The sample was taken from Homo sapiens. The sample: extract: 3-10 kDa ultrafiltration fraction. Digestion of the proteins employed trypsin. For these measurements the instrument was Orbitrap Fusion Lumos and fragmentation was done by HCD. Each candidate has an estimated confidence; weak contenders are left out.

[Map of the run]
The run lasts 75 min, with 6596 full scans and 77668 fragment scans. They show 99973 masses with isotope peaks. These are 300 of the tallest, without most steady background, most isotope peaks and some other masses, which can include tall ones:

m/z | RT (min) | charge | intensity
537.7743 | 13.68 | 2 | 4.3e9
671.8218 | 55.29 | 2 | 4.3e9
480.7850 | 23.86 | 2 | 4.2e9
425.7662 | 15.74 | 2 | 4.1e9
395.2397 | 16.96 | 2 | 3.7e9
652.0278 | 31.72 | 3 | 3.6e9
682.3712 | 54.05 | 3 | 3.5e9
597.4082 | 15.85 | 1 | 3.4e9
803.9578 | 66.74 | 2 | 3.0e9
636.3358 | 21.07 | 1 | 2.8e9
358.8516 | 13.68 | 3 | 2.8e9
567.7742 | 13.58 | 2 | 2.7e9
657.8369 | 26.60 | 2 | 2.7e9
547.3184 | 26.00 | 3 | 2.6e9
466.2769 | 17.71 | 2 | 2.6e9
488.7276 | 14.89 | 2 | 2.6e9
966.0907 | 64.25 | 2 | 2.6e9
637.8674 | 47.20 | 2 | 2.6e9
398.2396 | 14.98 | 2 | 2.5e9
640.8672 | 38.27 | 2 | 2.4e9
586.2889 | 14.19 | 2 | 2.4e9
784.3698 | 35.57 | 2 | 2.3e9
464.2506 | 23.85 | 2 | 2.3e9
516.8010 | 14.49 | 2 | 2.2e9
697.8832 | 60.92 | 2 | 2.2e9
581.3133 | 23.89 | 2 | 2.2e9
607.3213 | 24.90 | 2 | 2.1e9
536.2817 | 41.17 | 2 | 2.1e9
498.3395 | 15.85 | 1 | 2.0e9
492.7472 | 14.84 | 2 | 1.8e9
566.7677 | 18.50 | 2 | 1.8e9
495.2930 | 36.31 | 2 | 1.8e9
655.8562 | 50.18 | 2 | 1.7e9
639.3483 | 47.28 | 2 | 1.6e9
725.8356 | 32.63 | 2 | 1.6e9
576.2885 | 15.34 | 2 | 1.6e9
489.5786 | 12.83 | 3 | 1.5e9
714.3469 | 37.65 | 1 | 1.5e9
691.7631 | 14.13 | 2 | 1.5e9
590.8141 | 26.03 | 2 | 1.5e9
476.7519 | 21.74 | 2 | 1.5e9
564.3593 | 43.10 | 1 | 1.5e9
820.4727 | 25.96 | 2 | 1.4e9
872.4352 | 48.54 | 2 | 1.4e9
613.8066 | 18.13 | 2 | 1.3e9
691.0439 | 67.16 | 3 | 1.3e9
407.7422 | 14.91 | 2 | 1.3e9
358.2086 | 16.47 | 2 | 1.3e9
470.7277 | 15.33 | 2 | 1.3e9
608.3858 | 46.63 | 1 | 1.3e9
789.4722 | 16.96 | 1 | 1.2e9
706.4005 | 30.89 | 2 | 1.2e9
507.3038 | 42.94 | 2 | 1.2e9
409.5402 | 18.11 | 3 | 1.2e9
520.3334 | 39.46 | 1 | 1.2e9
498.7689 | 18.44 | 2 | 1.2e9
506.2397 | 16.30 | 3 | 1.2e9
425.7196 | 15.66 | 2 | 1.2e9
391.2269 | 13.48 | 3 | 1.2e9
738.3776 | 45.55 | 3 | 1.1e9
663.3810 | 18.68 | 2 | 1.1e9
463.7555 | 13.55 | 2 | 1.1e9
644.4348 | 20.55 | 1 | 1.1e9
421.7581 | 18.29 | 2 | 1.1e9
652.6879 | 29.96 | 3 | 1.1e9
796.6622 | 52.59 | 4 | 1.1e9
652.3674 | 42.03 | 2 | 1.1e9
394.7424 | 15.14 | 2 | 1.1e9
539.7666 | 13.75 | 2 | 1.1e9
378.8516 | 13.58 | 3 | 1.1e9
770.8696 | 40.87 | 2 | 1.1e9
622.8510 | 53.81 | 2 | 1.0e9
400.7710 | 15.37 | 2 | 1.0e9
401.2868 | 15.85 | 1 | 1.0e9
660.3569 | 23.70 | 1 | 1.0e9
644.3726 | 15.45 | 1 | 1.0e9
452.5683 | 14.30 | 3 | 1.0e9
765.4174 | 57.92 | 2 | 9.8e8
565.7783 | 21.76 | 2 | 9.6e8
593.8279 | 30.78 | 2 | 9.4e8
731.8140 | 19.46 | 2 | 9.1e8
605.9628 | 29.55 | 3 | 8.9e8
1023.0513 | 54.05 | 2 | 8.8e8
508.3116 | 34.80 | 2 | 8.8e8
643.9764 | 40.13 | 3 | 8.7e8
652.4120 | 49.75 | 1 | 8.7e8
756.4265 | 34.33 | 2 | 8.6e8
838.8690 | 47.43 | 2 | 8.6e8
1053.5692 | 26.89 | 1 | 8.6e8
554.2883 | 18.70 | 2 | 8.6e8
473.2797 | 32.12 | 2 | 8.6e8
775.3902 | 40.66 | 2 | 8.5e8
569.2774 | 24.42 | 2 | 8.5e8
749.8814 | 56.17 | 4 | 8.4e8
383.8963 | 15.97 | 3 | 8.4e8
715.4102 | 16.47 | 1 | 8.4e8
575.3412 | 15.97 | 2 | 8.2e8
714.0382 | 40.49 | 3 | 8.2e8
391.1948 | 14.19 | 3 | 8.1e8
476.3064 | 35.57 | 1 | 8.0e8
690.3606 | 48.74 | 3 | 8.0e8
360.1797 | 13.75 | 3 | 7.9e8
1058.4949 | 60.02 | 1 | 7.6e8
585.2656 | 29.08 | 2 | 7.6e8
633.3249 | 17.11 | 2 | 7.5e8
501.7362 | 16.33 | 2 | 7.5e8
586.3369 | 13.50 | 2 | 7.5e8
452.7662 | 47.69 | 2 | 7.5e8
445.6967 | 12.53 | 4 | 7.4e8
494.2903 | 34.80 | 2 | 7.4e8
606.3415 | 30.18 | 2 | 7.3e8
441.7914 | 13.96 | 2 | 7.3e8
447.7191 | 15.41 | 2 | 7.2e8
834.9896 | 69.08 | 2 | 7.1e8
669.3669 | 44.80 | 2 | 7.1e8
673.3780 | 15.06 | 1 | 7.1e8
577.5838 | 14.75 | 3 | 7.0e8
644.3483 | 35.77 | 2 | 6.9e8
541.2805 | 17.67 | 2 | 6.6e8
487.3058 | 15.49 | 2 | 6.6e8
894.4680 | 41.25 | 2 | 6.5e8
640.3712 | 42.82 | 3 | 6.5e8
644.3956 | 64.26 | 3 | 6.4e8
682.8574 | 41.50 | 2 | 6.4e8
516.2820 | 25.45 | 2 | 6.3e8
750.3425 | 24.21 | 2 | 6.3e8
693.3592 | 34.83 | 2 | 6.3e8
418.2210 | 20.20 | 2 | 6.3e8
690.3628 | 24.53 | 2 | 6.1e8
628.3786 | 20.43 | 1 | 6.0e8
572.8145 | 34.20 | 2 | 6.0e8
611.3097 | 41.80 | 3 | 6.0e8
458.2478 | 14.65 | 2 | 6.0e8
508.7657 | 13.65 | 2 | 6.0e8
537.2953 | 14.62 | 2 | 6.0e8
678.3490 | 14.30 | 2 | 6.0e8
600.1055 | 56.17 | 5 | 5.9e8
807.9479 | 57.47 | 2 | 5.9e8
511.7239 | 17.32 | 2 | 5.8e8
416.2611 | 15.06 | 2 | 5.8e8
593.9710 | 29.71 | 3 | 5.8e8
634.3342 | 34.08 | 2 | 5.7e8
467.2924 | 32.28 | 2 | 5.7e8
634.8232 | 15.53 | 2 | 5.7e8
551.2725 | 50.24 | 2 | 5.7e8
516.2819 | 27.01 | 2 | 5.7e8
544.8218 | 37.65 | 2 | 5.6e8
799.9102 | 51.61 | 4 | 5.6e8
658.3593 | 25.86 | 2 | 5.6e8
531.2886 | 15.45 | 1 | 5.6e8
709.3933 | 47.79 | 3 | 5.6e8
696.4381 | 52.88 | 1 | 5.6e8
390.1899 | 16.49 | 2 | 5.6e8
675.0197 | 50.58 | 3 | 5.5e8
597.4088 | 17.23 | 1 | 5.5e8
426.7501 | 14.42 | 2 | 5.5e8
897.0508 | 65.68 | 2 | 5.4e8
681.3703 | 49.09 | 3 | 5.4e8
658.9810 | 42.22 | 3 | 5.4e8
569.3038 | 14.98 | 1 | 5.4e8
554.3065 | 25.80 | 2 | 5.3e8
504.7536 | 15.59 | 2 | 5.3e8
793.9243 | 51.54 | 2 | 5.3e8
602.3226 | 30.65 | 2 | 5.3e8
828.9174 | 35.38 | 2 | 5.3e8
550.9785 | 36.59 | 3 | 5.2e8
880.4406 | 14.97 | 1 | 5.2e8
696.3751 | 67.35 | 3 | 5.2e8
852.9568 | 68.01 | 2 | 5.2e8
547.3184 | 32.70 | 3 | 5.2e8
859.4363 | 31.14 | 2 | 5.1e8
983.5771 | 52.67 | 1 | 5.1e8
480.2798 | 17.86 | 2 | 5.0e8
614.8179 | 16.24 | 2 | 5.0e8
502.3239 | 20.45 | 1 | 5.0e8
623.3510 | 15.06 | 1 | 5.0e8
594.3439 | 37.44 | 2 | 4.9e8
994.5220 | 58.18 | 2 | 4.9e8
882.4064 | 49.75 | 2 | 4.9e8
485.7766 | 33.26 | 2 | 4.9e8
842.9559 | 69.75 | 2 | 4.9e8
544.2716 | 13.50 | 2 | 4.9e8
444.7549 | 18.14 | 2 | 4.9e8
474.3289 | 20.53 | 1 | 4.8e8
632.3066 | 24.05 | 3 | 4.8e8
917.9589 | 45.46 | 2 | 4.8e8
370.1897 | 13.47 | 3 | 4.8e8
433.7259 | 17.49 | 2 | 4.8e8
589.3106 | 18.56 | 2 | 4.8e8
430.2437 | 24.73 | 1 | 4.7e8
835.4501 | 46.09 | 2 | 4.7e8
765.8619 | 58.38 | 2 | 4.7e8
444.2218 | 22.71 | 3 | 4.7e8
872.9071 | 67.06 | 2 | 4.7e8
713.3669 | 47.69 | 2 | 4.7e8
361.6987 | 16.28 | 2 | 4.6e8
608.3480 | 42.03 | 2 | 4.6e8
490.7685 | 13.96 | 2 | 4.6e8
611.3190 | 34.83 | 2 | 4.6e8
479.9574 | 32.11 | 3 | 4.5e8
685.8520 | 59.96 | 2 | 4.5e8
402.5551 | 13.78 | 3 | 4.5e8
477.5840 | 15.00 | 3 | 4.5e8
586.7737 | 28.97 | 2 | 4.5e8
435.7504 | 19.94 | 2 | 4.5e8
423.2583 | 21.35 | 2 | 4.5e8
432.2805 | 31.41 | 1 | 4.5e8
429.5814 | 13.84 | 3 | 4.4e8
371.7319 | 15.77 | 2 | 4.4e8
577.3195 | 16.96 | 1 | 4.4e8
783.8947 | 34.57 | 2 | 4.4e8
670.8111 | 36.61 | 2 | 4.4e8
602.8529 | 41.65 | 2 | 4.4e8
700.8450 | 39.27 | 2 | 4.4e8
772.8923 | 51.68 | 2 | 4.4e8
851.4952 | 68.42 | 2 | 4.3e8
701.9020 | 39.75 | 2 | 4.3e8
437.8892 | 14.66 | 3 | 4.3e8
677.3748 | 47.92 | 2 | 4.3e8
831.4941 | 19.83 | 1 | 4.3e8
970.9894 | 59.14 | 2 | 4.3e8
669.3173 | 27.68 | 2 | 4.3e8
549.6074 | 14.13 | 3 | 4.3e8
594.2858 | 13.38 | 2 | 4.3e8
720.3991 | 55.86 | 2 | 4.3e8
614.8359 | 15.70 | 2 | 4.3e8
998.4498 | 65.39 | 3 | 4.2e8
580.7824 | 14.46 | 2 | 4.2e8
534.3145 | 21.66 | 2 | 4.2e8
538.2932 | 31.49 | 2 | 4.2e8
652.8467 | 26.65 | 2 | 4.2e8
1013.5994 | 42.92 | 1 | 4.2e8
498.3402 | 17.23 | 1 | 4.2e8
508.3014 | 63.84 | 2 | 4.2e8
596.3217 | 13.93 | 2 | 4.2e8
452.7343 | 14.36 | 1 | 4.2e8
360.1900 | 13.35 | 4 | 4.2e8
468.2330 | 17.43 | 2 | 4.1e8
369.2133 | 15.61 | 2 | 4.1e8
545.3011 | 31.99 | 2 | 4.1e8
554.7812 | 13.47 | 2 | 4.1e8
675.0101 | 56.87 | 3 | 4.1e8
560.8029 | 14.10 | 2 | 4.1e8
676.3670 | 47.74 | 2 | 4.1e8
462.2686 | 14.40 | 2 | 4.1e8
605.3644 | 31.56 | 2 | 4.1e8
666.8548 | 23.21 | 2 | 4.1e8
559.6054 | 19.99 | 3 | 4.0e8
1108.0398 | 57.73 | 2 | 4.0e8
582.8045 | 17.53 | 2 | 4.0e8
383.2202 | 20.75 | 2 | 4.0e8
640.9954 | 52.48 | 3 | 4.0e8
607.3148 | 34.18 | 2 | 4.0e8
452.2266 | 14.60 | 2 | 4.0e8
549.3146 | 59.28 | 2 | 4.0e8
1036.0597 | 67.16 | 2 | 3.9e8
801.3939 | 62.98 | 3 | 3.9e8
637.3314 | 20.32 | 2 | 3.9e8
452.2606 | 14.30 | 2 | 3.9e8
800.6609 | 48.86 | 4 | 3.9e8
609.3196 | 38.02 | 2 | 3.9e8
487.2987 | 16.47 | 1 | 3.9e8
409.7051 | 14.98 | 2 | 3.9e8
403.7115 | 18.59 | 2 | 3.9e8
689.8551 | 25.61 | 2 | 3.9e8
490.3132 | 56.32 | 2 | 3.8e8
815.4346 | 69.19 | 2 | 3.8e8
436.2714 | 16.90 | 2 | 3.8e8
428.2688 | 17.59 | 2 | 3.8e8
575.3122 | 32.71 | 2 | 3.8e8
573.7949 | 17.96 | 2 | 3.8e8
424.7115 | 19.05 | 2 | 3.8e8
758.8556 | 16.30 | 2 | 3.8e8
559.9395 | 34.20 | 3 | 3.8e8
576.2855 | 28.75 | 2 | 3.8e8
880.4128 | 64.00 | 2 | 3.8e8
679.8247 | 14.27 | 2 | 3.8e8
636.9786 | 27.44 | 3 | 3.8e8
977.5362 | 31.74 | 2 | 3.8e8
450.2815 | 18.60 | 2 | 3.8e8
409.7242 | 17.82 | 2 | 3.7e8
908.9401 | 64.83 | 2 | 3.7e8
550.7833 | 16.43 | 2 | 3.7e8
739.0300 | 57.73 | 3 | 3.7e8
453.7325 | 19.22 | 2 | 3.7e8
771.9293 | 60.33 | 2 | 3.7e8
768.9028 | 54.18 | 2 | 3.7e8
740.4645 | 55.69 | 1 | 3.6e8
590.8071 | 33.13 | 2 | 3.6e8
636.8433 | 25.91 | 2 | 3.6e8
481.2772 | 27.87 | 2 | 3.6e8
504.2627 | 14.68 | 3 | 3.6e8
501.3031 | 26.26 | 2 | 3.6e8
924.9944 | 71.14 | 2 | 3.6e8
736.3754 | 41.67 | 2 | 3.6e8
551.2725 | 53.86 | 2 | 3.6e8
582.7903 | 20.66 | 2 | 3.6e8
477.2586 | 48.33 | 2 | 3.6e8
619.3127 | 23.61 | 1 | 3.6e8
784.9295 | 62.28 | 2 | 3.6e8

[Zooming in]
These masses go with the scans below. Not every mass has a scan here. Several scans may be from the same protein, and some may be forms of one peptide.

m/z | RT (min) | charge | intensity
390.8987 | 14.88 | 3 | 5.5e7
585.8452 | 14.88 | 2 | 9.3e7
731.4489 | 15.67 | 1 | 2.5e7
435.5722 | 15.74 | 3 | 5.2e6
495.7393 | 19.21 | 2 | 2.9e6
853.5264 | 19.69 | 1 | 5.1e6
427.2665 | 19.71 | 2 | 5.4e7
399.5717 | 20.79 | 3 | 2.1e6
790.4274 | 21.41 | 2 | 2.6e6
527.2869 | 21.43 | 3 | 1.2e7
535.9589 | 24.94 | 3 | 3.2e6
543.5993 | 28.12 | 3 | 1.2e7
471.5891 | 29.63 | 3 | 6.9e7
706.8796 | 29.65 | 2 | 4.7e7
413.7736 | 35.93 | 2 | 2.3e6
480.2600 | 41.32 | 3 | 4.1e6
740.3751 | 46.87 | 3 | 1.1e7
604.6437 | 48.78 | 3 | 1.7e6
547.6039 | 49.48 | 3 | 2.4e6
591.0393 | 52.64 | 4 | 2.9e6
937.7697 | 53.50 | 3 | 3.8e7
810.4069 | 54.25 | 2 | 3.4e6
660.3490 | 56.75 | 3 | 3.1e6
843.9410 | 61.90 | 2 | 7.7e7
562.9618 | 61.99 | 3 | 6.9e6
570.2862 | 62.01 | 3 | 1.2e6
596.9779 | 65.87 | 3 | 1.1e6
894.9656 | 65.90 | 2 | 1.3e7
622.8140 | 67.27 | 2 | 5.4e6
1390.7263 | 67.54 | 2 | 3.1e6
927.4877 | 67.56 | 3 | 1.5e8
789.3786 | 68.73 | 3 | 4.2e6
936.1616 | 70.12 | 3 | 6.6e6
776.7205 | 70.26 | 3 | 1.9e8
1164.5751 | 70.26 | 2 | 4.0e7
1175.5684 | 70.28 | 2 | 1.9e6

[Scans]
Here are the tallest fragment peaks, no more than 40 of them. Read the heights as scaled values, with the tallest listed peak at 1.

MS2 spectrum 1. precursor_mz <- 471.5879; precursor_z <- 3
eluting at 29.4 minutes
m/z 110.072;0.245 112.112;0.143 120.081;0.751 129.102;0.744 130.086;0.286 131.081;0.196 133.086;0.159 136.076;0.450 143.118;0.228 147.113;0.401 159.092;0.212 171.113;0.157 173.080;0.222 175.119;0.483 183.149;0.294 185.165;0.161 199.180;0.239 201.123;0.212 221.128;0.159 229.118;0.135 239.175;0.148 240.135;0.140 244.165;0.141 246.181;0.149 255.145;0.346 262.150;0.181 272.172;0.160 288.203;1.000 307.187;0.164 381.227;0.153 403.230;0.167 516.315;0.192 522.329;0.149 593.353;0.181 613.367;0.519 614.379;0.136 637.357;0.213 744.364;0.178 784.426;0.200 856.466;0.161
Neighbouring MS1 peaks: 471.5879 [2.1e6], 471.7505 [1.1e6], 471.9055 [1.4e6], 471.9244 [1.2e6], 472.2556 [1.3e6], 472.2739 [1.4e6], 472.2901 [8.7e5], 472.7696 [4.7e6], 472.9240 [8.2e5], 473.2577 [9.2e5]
Fragment annotation:
  175.119 y(1) +R
  288.203 y(2) +I
  403.230 y(3) +D
  516.315 y(4) +L
  613.367 y(5) +P
  307.187 y(5)++
  856.466 y(7) +GW
  171.113 b(2) +VA
  143.118 a(2)
  159.092 imm. W
Ranked matches:
1. VAEKEGWPLDIR: 0.99

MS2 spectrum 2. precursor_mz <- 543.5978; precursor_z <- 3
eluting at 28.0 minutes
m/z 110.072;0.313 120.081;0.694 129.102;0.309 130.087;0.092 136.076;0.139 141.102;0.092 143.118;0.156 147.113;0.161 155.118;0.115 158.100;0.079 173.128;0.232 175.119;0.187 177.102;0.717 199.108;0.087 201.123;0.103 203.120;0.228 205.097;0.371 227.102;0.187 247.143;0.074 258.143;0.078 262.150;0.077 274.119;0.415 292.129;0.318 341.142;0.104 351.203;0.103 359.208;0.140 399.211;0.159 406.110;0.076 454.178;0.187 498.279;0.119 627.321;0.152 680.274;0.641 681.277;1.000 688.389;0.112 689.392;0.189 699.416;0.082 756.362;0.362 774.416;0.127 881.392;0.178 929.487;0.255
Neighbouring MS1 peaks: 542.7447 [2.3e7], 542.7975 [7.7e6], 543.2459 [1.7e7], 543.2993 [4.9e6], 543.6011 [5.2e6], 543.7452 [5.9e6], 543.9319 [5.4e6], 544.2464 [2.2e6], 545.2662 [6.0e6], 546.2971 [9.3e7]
Fragment annotation:
  175.119 y(1) +R
  262.150 y(2) +S
  399.211 y(3) +H
  498.279 y(4) +V
  627.321 y(5) +E
  756.362 y(6) +E
  247.143 a(2)
  110.072 imm. H
  120.081 imm. F
Ranked matches:
1. (+26)-TFHFNTVEEVHSR: 0.45

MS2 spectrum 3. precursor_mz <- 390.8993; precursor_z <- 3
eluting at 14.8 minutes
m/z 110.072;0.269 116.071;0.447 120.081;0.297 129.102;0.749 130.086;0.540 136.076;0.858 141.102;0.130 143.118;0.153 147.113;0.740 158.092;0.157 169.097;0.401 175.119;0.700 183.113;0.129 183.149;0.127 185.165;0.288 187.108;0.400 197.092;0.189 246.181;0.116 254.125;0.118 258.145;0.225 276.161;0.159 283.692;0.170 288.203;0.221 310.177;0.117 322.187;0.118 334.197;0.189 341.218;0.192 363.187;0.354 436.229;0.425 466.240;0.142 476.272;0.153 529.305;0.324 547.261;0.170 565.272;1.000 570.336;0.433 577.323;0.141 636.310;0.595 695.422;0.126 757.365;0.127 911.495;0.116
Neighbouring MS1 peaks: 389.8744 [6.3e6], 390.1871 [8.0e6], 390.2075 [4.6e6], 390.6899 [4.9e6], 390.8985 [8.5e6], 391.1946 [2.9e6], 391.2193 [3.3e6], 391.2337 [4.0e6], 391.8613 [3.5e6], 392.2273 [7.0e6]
Fragment annotation:
  147.113 y(1) +K
  276.161 y(2) +E
  363.187 y(3) +S
  476.272 y(4) +L
  577.323 y(5) +T
  529.305 y(9)++
  695.422 b(6)
  129.102 y(1)-H2O
  130.086 y(1)-NH3
  258.145 y(2)-H2O
Ranked matches:
1. LNRPLTLSEK: 0.99

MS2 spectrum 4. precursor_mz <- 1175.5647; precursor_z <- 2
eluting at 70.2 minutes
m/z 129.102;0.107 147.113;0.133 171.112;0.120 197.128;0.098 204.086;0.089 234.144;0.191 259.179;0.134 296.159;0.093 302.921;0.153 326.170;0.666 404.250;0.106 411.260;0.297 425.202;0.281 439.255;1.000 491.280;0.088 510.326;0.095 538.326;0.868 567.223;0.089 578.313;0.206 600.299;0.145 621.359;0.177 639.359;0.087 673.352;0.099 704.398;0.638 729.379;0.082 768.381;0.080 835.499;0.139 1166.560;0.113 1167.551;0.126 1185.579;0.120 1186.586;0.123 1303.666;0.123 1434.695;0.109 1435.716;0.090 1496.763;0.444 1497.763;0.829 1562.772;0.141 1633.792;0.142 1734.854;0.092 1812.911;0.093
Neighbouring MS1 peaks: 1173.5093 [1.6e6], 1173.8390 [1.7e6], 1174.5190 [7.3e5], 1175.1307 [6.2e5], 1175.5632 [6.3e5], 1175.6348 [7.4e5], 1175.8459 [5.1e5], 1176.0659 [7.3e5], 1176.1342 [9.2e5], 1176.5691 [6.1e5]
Fragment annotation: none
Ranked matches: unassigned

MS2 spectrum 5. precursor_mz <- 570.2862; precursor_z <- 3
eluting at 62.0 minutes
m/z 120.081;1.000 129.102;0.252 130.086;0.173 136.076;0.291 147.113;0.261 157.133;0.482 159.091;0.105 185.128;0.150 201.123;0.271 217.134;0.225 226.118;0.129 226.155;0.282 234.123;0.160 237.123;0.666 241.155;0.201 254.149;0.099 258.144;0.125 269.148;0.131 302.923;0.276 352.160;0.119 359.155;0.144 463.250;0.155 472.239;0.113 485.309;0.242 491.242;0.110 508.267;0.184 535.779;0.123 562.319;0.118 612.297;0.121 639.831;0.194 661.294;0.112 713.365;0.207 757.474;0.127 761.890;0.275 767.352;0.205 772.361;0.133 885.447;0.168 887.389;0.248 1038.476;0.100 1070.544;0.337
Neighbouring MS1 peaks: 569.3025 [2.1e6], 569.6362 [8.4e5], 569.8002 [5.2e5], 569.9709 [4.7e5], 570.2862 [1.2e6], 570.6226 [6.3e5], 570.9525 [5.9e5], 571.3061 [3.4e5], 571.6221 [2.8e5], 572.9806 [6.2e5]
Fragment annotation:
  147.113 y(1) +K
  463.250 y(4) +STQ
  562.319 y(5) +V
  1070.544 y(9)
  535.779 y(9)++
  887.389 b(7)
  129.102 y(1)-H2O
  130.086 y(1)-NH3
  258.144 y(2)-NH3
  237.123 a(2)
  120.081 imm. F
  136.076 imm. Y
Ranked matches:
1. TYNFLPEFLVSTQK with a sodium ion in place of a proton (+21.982 Da) (unlocalised): 0.40

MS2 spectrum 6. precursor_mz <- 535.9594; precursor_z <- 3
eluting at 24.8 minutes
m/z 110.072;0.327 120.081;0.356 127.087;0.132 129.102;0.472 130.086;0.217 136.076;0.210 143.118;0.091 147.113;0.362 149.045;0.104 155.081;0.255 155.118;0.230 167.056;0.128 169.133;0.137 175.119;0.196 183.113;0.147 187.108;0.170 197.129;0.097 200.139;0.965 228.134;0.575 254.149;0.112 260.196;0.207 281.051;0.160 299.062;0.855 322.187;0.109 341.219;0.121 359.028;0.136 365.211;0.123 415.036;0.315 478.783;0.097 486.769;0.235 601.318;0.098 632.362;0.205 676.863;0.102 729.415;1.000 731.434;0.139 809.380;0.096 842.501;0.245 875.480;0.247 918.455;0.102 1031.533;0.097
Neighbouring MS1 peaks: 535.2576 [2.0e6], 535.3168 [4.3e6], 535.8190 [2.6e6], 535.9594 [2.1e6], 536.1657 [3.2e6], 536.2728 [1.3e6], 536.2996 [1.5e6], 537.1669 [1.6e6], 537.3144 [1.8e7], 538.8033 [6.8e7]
Fragment annotation:
  147.113 y(1) +K
  260.196 y(2) +L
  918.455 y(7)
  1031.533 y(8) +L
  676.863 y(11)++ +LAH
  155.081 b(2) +(+26)-AG
  254.149 b(3) +V
  129.102 y(1)-H2O
  130.086 y(1)-NH3
  127.087 a(2)
  110.072 imm. H
Ranked matches:
1. (+26)-AGVLAHLEEERDLK: 0.35

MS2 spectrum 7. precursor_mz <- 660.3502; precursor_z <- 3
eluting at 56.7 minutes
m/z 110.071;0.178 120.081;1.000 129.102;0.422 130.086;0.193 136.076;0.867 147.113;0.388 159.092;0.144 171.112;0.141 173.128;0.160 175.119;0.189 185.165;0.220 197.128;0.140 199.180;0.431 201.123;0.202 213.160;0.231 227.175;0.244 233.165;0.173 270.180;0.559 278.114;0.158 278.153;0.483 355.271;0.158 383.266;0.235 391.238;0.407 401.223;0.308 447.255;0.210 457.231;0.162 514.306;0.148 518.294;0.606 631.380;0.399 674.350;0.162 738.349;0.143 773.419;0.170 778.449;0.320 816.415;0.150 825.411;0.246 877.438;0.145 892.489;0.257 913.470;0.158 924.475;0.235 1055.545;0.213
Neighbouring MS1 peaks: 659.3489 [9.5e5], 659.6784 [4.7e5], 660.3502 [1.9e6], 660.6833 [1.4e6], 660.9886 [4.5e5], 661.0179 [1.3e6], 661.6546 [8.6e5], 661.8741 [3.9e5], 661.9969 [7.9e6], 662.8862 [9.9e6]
Fragment annotation:
  147.113 y(1) +K
  447.255 y(5)
  518.294 y(6) +A
  631.380 y(7) +L
  778.449 y(8) +F
  892.489 y(9) +N
  1055.545 y(10) +Y
  877.438 y(16)++
  825.411 b(7)
  924.475 b(8) +V
  129.102 y(1)-H2O
  130.086 y(1)-NH3
  201.123 y(2)-NH3
  278.114 int(YN)
  120.081 imm. F
  136.076 imm. Y
Ranked matches:
1. (+26)-AKDINQEVYNFLATAGAK: 0.65

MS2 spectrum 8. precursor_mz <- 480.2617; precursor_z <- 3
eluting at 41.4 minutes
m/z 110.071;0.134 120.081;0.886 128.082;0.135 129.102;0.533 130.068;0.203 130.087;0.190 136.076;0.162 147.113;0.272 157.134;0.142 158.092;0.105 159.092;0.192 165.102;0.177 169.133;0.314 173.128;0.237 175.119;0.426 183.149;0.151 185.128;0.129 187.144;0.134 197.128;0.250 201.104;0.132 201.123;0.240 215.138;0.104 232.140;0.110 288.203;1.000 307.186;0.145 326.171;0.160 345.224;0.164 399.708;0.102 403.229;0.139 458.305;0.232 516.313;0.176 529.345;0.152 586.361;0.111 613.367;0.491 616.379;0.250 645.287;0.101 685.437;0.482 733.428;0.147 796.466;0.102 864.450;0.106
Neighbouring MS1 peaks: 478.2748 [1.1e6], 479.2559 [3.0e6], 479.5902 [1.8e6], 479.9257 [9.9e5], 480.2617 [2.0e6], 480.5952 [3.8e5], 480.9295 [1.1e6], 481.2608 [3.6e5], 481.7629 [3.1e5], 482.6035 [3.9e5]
Compared with scan 1, the neutral mass is about 26.02 Da heavier. Recurring here: that scan's y(1), y(2), y(3), y(4), y(5) and y(5)++. Shifted by that mass: scan 1's b(2) to 197.128.
Fragment annotation:
  175.119 y(1) +R
  288.203 y(2) +I
  403.229 y(3) +D
  516.313 y(4) +L
  613.367 y(5) +P
  307.186 y(5)++
  197.128 b(2) +(+26)-VA
  326.171 b(3) +E
  158.092 y(1)-NH3
  169.133 a(2)
  159.092 imm. W
Ranked matches:
1. (+26)-VAEKEGWPLDIR: 0.85

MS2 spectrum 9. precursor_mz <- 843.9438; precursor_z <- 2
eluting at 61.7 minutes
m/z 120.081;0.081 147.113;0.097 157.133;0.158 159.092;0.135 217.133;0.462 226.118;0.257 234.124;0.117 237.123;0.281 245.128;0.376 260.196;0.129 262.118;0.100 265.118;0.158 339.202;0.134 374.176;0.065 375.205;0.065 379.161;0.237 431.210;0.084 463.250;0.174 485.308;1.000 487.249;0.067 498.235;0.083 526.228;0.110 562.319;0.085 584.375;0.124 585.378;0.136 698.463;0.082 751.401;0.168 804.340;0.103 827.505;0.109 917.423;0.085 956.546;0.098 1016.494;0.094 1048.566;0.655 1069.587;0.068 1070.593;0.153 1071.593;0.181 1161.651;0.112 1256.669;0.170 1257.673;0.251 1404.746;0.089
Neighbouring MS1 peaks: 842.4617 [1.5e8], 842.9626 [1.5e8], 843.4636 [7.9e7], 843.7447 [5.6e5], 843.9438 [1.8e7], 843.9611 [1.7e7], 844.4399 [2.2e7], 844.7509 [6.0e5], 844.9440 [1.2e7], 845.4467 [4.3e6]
Fragment annotation:
  147.113 y(1) +K
  463.250 y(4) +STQ
  562.319 y(5) +V
  1048.566 y(9)
  1161.651 y(10) +L
  265.118 b(2) +TY
  379.161 b(3) +N
  526.228 b(4) +F
  1404.746 y(12)-H2O
  237.123 a(2)
  498.235 a(4)
  375.205 int(NFL)
  120.081 imm. F
Ranked matches:
1. TYNFLPEFLVSTQK: 0.99

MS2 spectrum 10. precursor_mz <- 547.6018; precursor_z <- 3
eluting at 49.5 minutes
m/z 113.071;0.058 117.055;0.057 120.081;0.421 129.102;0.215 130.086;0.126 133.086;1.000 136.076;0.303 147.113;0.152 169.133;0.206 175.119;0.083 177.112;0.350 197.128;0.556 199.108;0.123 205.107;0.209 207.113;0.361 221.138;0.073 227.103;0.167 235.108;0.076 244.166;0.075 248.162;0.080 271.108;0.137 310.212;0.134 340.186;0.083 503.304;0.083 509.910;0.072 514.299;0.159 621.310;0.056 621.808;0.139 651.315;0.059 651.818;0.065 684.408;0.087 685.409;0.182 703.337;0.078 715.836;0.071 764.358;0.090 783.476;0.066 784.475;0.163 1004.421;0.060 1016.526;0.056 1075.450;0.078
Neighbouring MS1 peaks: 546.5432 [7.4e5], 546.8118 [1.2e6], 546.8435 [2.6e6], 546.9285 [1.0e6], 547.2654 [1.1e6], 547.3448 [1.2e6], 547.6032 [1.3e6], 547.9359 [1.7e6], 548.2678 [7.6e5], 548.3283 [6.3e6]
Fragment annotation:
  147.113 y(1) +K
  248.162 y(2) +T
  1004.421 y(9)
  1075.450 y(10) +A
  651.315 y(12)++ +LL
  715.836 y(13)++ +E
  764.358 y(14)++ +P
  509.910 y(14)+++
  340.186 b(3) +IPE
  129.102 y(1)-H2O
  130.086 y(1)-NH3
  651.818 y(12)++ 13C
Ranked matches:
1. IPELLASGMVDNMTK with a sodium ion in place of a proton (+21.982 Da) (unlocalised): 0.40

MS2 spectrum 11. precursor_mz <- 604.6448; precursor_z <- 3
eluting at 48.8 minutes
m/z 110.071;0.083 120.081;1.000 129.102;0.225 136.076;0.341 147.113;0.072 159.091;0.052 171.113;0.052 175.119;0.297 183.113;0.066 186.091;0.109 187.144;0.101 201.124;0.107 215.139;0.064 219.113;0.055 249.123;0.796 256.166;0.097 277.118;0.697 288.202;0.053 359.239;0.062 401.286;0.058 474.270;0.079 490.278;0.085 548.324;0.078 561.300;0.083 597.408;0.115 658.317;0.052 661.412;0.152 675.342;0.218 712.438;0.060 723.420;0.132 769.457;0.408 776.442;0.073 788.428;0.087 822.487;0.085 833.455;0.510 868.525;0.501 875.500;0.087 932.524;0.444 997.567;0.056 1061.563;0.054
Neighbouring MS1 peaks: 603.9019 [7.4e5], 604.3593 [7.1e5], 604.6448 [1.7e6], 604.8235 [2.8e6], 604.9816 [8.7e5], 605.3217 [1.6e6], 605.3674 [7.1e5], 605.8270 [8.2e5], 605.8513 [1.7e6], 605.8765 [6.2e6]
Fragment annotation:
  175.119 y(1) +R
  359.239 y(3) +LA
  474.270 y(4) +D
  561.300 y(5) +S
  675.342 y(6) +N
  788.428 y(7) +L
  658.317 y(6)-NH3
  120.081 imm. F
  136.076 imm. Y
Ranked matches:
1. (+26)-FKLEESYTLNSDLAR: 0.35

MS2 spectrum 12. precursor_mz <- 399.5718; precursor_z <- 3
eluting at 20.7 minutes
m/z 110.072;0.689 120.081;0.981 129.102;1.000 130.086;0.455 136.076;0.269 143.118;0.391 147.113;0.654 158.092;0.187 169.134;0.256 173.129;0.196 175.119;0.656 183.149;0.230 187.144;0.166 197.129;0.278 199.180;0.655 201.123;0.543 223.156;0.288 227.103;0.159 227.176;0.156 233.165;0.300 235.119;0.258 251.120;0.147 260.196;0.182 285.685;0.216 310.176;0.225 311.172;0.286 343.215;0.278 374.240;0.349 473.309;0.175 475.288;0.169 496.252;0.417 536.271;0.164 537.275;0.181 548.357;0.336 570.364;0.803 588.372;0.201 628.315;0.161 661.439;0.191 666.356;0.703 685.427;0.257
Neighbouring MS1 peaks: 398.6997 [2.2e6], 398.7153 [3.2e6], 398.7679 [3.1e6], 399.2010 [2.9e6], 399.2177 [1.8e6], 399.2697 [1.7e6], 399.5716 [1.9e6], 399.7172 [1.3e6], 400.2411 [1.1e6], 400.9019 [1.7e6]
Fragment annotation: none
Ranked matches: no confident match

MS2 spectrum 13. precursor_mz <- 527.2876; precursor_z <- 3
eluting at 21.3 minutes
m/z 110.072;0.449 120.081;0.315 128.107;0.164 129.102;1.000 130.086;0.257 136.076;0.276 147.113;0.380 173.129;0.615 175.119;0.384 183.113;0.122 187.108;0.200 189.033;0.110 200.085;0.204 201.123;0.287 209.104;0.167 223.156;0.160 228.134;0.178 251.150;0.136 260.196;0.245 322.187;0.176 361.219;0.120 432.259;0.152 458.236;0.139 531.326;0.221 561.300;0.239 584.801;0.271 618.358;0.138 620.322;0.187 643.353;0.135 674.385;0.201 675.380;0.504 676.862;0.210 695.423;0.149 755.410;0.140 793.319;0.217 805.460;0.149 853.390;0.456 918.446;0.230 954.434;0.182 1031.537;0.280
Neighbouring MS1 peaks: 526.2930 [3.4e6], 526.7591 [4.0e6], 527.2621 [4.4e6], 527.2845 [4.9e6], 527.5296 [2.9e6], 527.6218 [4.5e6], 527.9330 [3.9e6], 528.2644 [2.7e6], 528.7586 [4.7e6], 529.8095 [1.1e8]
Fragment annotation:
  147.113 y(1) +K
  260.196 y(2) +L
  531.326 y(4) +RD
  918.446 y(7) +EEE
  1031.537 y(8) +L
  584.801 y(9)++ +H
  620.322 y(10)++ +A
  676.862 y(11)++ +L
  228.134 b(3) +AGV
  129.102 y(1)-H2O
  130.086 y(1)-NH3
  322.187 int(LAH)
  110.072 imm. H
Ranked matches:
1. AGVLAHLEEERDLK: 0.99
Likely interfering peptide: KMM(ox)ADEALGSGLVSR [z=3] - y(1) 175.119, y(3) 361.219, y(6) 618.358, y(7) 675.380, b(7) 793.319

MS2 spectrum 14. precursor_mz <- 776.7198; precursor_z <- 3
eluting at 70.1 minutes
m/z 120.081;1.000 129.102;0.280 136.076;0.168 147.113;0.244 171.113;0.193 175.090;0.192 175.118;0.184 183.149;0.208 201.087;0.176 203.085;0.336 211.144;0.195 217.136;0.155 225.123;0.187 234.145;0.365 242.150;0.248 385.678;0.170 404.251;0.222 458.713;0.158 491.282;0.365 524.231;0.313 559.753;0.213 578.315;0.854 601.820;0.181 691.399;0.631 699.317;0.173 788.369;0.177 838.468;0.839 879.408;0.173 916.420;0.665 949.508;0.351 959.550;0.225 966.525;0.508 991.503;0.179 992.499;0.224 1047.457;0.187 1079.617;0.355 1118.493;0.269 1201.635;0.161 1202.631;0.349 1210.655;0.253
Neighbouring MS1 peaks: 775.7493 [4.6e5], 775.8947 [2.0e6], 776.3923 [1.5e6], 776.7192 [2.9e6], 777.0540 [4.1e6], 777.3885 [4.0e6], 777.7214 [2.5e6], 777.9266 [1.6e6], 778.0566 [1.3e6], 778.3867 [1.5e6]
Fragment annotation:
  147.113 y(1) +K
  234.145 y(2) +S
  404.251 y(4) +GL
  491.282 y(5) +S
  578.315 y(6) +S
  691.399 y(7) +I
  838.468 y(8) +F
  966.525 y(9) +Q
  1079.617 y(10) +L
  1210.655 y(11) +M
  171.113 b(2) +VA
  788.369 b(8)
  916.420 b(9) +Q
  1047.457 b(10) +M
  1118.493 b(11) +A
  129.102 y(1)-H2O
  949.508 y(9)-NH3
  699.317 b(7)-H2O
  175.090 int(AM-CO)
  203.085 int(AM)
  242.150 int(LQ)
  120.081 imm. F
Ranked matches:
1. VAMQDATAQMAMLQFISSGLSK: 0.99

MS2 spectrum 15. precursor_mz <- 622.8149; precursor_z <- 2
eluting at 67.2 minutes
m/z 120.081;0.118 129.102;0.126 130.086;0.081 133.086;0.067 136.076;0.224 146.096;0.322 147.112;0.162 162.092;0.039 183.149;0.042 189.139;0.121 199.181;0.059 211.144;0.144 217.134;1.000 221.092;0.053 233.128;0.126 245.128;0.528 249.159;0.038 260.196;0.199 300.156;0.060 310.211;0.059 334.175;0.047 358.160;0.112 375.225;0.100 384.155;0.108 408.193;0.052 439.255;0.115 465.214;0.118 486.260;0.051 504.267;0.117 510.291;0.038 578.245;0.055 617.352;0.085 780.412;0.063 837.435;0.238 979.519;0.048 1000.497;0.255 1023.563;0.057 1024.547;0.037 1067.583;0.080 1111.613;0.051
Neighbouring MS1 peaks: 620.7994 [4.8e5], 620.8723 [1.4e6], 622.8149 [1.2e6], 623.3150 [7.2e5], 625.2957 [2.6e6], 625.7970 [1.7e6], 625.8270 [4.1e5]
Fragment annotation:
  147.112 y(1) +K
  260.196 y(2) +L
  375.225 y(3) +D
  504.267 y(4) +E
  617.352 y(5) +I
  780.412 y(6) +Y
  837.435 y(7) +G
  1000.497 y(8) +Y
  245.128 b(2) +(+26)-FA
  408.193 b(3) +Y
  465.214 b(4) +G
  129.102 y(1)-H2O
  130.086 y(1)-NH3
  486.260 y(4)-H2O
  146.096 a(1)
  217.134 a(2)
  221.092 int(YG)
  334.175 int(GYI)
  358.160 int(IED)
  384.155 int(YGY)
  120.081 imm. F
  136.076 imm. Y
Ranked matches:
1. (+26)-FAYGYIEDLK: 0.85

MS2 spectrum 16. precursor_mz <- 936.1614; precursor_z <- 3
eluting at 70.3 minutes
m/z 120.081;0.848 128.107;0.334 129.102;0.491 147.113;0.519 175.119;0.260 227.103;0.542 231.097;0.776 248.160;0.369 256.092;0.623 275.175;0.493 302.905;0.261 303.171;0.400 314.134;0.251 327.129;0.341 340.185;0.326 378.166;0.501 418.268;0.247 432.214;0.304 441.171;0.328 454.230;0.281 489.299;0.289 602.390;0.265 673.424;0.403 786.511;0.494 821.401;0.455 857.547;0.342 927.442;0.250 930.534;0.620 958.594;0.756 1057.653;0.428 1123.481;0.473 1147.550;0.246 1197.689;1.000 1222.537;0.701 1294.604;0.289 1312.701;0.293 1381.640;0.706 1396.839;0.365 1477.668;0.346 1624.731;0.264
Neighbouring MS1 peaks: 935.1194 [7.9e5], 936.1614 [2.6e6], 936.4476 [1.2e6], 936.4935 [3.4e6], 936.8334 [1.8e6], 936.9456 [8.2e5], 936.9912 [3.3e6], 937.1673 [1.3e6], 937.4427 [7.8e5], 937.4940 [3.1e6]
Fragment annotation:
  147.113 y(1) +K
  418.268 y(4) +GTL
  489.299 y(5) +A
  602.390 y(6) +I
  673.424 y(7) +A
  786.511 y(8) +L
  857.547 y(9) +A
  958.594 y(10) +T
  1057.653 y(11) +V
  1396.839 y(14) +PEI
  256.092 b(2) +(+26)-ND
  327.129 b(3) +A
  441.171 b(4) +N
  1123.481 b(10)
  1222.537 b(11) +V
  129.102 y(1)-H2O
  227.103 int(PE)
  231.097 int(ET)
  314.134 int(SPE)
  340.185 int(PEI)
  120.081 imm. F
Ranked matches:
1. (+26)-NDANPETHAFVTSPEIVTALAIAGTLK: 0.85

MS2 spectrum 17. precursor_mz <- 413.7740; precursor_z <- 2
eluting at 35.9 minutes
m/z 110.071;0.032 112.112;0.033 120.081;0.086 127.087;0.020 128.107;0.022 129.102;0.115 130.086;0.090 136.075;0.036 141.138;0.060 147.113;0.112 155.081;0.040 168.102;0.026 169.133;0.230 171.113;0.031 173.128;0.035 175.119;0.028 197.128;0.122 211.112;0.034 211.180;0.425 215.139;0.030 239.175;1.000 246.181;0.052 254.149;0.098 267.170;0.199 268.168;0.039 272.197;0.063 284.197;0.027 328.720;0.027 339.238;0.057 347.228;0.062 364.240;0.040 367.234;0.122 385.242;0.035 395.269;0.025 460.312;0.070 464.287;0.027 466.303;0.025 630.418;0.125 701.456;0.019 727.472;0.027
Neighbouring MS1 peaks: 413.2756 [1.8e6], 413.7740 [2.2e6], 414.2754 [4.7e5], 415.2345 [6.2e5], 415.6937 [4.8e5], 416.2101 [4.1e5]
Fragment annotation:
  147.113 y(1) +K
  246.181 y(2) +V
  347.228 y(3) +T
  460.312 y(4) +L
  630.418 y(6) +GI
  701.456 y(7) +A
  197.128 b(2) +(+26)-VA
  254.149 b(3) +G
  367.234 b(4) +I
  129.102 y(1)-H2O
  130.086 y(1)-NH3
  169.133 a(2)
  339.238 a(4)
  284.197 int(GIL)
  385.242 int(GILT)
Ranked matches:
1. (+26)-VAGILTVK: 0.85

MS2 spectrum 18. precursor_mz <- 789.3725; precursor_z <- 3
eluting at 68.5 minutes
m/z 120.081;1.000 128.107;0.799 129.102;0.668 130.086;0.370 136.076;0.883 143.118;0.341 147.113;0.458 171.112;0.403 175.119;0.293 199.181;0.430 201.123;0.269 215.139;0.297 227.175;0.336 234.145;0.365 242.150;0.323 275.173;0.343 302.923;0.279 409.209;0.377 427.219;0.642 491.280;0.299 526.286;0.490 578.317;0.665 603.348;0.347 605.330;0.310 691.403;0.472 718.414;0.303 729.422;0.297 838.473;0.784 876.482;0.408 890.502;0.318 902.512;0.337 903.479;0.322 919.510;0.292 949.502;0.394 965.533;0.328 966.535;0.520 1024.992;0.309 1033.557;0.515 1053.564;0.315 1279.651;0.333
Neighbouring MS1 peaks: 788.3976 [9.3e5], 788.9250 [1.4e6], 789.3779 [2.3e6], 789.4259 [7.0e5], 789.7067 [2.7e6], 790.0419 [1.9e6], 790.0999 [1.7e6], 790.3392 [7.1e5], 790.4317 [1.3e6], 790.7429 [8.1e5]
Fragment annotation:
  147.113 y(1) +K
  234.145 y(2) +S
  491.280 y(5) +SGL
  578.317 y(6) +S
  691.403 y(7) +I
  838.473 y(8) +F
  966.535 y(9) +Q
  171.112 b(2) +VA
  129.102 y(1)-H2O
  130.086 y(1)-NH3
  949.502 y(9)-NH3
  1279.651 y(12)-H2O
  143.118 a(2)
  120.081 imm. F
Ranked matches:
1. VAMQDATAQMAM(ox)LQFISSGLSK and a sodium ion in place of a proton (+21.982 Da), position not fixed by the fragments: 0.15
2. VAMQDATAQM(ox)AMLQFISSGLSK, carrying a sodium ion in place of a proton (+21.982 Da) at an undetermined site: 0.10
3. VAM(ox)QDATAQMAMLQFISSGLSK + a sodium ion in place of a proton (+21.982 Da) (site open): 0.10
The peaks do not settle the modification site.

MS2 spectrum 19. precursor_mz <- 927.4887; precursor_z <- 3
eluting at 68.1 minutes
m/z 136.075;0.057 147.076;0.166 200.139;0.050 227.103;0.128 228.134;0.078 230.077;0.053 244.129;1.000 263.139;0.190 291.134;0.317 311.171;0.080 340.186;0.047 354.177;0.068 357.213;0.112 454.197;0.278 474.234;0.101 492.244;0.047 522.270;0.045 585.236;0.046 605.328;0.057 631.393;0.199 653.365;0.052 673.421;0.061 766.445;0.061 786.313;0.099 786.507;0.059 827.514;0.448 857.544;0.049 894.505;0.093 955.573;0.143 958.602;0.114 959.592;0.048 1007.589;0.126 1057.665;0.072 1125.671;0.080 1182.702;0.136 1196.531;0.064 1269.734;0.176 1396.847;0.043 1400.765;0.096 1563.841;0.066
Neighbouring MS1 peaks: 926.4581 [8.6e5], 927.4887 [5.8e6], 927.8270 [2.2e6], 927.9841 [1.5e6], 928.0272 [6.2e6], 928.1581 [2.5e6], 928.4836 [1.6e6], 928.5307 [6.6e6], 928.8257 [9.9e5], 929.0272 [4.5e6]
Compared with scan 16, the neutral mass is about 26.02 Da lighter. Recurring here: scan 16's y(7), y(8), y(9), y(10), y(11) and y(14). Shifted by that mass: that scan's b(2) to 230.077, b(11) to 1196.531.
Fragment annotation:
  673.421 y(7)
  786.507 y(8) +L
  857.544 y(9) +A
  958.602 y(10) +T
  1057.665 y(11) +V
  1396.847 y(14) +PEI
  230.077 b(2) +ND
  1196.531 b(11)
Ranked matches:
1. NDANPETHAFVTSPEIVTALAIAGTLK: 0.90

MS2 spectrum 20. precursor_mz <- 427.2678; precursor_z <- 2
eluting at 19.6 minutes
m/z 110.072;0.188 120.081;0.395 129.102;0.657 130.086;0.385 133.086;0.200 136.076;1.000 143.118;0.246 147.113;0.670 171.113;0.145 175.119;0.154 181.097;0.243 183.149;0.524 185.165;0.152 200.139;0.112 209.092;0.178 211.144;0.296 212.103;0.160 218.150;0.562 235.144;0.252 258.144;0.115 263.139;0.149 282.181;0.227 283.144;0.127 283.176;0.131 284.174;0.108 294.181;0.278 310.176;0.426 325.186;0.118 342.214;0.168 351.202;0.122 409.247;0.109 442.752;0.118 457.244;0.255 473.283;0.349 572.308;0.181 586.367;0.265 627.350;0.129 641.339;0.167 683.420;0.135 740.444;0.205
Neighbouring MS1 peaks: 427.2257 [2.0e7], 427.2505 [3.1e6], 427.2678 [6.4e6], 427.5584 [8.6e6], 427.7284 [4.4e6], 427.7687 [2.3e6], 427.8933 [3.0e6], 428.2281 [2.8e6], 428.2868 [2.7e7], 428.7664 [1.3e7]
Fragment annotation:
  175.119 y(1) +R
  473.283 y(4) +QVA
  586.367 y(5) +L
  683.420 y(6) +P
  342.214 y(6)++
  740.444 y(7) +G
  171.113 b(2) +LG
  143.118 a(2)
Ranked matches:
1. LGPLQVAR: 0.99

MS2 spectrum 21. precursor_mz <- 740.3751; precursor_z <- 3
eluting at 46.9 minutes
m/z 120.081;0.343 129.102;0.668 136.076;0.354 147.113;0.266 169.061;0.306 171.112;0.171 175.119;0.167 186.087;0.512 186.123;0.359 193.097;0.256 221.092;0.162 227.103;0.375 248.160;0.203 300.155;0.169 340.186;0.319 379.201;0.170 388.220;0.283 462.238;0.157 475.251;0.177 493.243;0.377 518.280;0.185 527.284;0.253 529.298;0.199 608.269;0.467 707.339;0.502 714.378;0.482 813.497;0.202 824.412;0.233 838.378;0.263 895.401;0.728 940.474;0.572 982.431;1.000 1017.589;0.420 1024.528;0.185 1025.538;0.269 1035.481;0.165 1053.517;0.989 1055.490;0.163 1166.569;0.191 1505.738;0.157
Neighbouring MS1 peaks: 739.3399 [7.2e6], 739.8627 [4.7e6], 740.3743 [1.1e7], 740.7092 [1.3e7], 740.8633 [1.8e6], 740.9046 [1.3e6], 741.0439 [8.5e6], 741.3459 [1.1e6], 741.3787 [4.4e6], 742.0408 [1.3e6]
Fragment annotation:
  147.113 y(1) +K
  248.160 y(2) +T
  379.201 y(3) +M
  493.243 y(4) +N
  608.269 y(5) +D
  707.339 y(6) +V
  838.378 y(7) +M
  895.401 y(8) +G
  982.431 y(9) +S
  1505.738 y(14)
  186.087 b(2) +GQ
  714.378 b(7)
  940.474 b(9) +PE
  527.284 b(10)++ +L
  129.102 y(1)-H2O
  169.061 b(2)-NH3
  518.280 b(10)-H2O++
  186.123 int(GK)
  227.103 int(PE)
  340.186 int(IPE)
Ranked matches:
1. GQTEGKIPELLASGMVDNMTK: 0.99

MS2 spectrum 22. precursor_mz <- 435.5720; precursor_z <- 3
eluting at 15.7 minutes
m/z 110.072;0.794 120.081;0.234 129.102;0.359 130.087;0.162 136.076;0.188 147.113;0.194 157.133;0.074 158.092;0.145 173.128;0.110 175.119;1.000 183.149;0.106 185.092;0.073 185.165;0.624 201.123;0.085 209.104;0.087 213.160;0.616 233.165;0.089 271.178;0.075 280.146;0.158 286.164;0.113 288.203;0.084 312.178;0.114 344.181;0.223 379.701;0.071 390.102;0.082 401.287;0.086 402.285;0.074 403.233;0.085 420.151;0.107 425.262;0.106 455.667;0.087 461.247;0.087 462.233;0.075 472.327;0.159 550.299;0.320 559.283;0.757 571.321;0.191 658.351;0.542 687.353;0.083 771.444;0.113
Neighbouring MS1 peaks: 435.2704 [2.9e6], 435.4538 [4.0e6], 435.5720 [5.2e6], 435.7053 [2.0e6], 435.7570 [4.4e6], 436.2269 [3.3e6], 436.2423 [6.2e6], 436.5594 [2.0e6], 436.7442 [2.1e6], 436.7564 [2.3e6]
Fragment annotation:
  175.119 y(1) +R
  288.203 y(2) +L
  401.287 y(3) +I
  472.327 y(4) +A
  158.092 y(1)-NH3
  271.178 y(2)-NH3
  110.072 imm. H
Ranked matches:
1. GTTHHDALAILR: 0.90

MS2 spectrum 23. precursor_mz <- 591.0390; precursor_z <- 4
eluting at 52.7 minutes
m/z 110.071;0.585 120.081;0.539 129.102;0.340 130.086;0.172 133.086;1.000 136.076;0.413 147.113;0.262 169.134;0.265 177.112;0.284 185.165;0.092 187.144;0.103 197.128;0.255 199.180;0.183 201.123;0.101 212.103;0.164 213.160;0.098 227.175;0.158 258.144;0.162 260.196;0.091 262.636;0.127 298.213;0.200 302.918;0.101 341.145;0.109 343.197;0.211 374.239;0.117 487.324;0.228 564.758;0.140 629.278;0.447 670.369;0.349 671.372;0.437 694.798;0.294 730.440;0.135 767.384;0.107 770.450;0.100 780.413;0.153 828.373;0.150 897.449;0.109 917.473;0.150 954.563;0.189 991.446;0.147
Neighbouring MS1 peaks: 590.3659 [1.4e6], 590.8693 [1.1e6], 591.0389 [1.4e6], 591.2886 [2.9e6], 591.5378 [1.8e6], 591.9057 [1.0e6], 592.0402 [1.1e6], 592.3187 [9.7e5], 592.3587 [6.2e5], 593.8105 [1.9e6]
Fragment annotation:
  147.113 y(1) +K
  780.413 y(6)
  917.473 y(7) +H
  767.384 y(12)++
  197.128 b(2) +(+26)-VA
  828.373 b(7)
  129.102 y(1)-H2O
  130.086 y(1)-NH3
  258.144 y(2)-H2O
  169.134 a(2)
  341.145 int(EPN)
  110.071 imm. H
  120.081 imm. F
  136.076 imm. Y
Ranked matches:
1. (+26)-VAMSHFEPNEYIHYDLLEK: 0.35

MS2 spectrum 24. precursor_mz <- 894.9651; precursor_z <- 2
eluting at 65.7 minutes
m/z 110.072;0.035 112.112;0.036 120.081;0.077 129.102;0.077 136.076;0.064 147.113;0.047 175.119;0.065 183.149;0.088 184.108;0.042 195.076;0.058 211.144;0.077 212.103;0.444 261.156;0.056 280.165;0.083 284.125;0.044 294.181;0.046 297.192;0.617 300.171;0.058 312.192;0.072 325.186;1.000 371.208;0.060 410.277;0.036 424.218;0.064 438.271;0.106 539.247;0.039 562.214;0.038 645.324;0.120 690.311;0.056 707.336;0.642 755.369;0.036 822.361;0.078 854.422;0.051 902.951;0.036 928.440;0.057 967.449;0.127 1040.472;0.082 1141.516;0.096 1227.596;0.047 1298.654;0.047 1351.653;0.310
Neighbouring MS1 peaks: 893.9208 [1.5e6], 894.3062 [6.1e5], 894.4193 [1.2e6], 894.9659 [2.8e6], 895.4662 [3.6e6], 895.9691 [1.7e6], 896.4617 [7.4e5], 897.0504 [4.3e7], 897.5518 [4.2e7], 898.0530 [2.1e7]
Fragment annotation:
  147.113 y(1) +K
  261.156 y(2) +N
  424.218 y(3) +Y
  539.247 y(4) +D
  707.336 y(6) +PA
  822.361 y(7) +D
  1040.472 y(9) +FA
  1141.516 y(10) +T
  1351.653 y(12) +PL
  212.103 b(2) +(+26)-QG
  325.186 b(3) +L
  438.271 b(4) +L
  129.102 y(1)-H2O
  690.311 y(6)-NH3
  195.076 b(2)-NH3
  184.108 a(2)
  297.192 a(3)
  410.277 a(4)
  183.149 int(LP-CO)
  211.144 int(LP)
  284.125 int(ADP)
  294.181 int(PLT-H2O)
  312.192 int(PLT)
  645.324 int(PLTFAD)
  120.081 imm. F
  136.076 imm. Y
Ranked matches:
1. (+26)-QGLLPLTFADPADYNK: 0.90

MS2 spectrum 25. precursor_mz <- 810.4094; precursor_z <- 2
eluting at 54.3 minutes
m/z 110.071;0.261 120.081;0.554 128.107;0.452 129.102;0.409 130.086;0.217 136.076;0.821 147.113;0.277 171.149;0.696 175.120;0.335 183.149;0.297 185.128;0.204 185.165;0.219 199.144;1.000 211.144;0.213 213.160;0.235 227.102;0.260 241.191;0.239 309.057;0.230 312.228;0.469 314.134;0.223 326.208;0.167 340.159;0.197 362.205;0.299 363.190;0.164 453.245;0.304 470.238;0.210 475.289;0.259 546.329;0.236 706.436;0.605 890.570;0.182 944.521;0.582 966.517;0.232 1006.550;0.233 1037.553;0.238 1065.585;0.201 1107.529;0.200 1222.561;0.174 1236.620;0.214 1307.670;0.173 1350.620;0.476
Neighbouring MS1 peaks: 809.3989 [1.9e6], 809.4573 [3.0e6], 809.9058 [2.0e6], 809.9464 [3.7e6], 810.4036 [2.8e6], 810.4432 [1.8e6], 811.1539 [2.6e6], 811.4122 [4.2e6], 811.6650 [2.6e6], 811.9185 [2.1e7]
Fragment annotation: none
Ranked matches: no reliable match

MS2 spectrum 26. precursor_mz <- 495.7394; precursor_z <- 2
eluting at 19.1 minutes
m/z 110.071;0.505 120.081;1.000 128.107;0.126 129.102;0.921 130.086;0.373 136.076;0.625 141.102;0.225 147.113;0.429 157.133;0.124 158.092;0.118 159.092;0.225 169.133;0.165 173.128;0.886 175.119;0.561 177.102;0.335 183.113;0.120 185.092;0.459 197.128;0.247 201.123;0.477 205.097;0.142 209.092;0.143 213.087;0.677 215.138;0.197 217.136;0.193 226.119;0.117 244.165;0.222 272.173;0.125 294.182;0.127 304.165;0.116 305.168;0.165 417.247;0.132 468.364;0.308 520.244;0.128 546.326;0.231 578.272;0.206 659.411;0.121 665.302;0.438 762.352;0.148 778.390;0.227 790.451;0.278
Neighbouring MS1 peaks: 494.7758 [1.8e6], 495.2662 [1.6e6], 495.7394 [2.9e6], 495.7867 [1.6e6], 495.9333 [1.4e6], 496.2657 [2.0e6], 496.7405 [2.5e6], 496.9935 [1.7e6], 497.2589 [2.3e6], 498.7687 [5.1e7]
Fragment annotation:
  175.119 y(1) +R
  578.272 y(6)
  665.302 y(7) +S
  778.390 y(8) +L
  213.087 b(2) +(+26)-AD
  158.092 y(1)-NH3
  185.092 a(2)
Ranked matches:
1. (+26)-ADLSGMSGAR: 0.35

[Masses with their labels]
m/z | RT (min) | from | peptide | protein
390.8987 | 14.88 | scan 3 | LNRPLTLSEK | ACO2
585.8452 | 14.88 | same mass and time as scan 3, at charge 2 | LNRPLTLSEK | ACO2
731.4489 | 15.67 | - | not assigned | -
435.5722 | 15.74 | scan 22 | GTTHHDALAILR | IL16
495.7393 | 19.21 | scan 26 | (+26)-ADLSGMSGAR (only a guess) | SERPINB1, if the peptide is right
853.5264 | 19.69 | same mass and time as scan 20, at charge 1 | LGPLQVAR | ETFB
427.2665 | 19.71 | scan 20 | LGPLQVAR | ETFB
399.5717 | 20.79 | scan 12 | not assigned | -
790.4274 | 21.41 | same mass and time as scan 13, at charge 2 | AGVLAHLEEERDLK | MYH9 (or a close relative)
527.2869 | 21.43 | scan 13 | AGVLAHLEEERDLK | MYH9 (or a close relative)
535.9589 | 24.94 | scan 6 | (+26)-AGVLAHLEEERDLK (only a guess) | MYH9 (or a close relative), if the peptide is right
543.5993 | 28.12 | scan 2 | (+26)-TFHFNTVEEVHSR (only a guess) | SERPINB1, if the peptide is right
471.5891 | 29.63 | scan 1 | VAEKEGWPLDIR | ACO2
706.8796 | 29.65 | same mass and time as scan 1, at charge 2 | VAEKEGWPLDIR | ACO2
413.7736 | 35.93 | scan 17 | (+26)-VAGILTVK | ACO2
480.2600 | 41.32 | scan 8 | (+26)-VAEKEGWPLDIR | ACO2
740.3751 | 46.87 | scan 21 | GQTEGKIPELLASGMVDNMTK | SERPINB1
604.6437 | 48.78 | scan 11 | (+26)-FKLEESYTLNSDLAR (only a guess) | SERPINB1, if the peptide is right
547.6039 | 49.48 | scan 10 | IPELLASGMVDNMTK and a sodium ion in place of a proton (+21.982 Da), position not fixed by the fragments (only a guess) | SERPINB1, if the peptide is right
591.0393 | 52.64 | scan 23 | (+26)-VAMSHFEPNEYIHYDLLEK (only a guess) | ACO2, if the peptide is right
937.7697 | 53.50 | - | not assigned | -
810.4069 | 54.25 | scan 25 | not assigned | -
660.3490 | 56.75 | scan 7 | (+26)-AKDINQEVYNFLATAGAK (uncertain) | ACO2, if the peptide is right
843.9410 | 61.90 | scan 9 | TYNFLPEFLVSTQK | SERPINB1
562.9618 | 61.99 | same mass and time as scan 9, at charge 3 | TYNFLPEFLVSTQK | SERPINB1
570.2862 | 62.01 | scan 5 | TYNFLPEFLVSTQK plus a sodium ion in place of a proton (+21.982 Da), site not determined (only a guess) | SERPINB1, if the peptide is right
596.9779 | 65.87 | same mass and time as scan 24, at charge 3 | (+26)-QGLLPLTFADPADYNK | ACO2
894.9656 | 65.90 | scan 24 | (+26)-QGLLPLTFADPADYNK | ACO2
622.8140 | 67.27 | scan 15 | (+26)-FAYGYIEDLK | SERPINB1
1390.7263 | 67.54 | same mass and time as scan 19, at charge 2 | NDANPETHAFVTSPEIVTALAIAGTLK | ACO2
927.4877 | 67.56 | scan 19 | NDANPETHAFVTSPEIVTALAIAGTLK | ACO2
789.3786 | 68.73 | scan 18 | VAMQDATAQMAM(ox)LQFISSGLSK with a sodium ion in place of a proton (+21.982 Da); the site is not settled (only a guess) | ACO2, if the peptide is right
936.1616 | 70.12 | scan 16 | (+26)-NDANPETHAFVTSPEIVTALAIAGTLK | ACO2
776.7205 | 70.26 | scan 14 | VAMQDATAQMAMLQFISSGLSK | ACO2
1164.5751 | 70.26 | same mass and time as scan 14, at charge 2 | VAMQDATAQMAMLQFISSGLSK | ACO2
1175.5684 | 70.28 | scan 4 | not assigned | -

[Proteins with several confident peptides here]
- Scans 1, 3, 8, 14, 16, 17, 19 and 24: 6 peptides of Aconitate hydratase, mitochondrial (ACO2, Q99798). These scans cover residues 59-68, 96-117, 251-258, 367-378, 480-506 and 702-717 of its 780 residues. Scans 7, 18 and 23 may belong here too.
- Scans 9, 15 and 21: 3 peptides of Leukocyte elastase inhibitor (SERPINB1, P30740). These scans cover residues 97-110, 138-158 and 204-213 of its 379 residues. Scans 2, 5, 10, 11 and 26 may belong here too.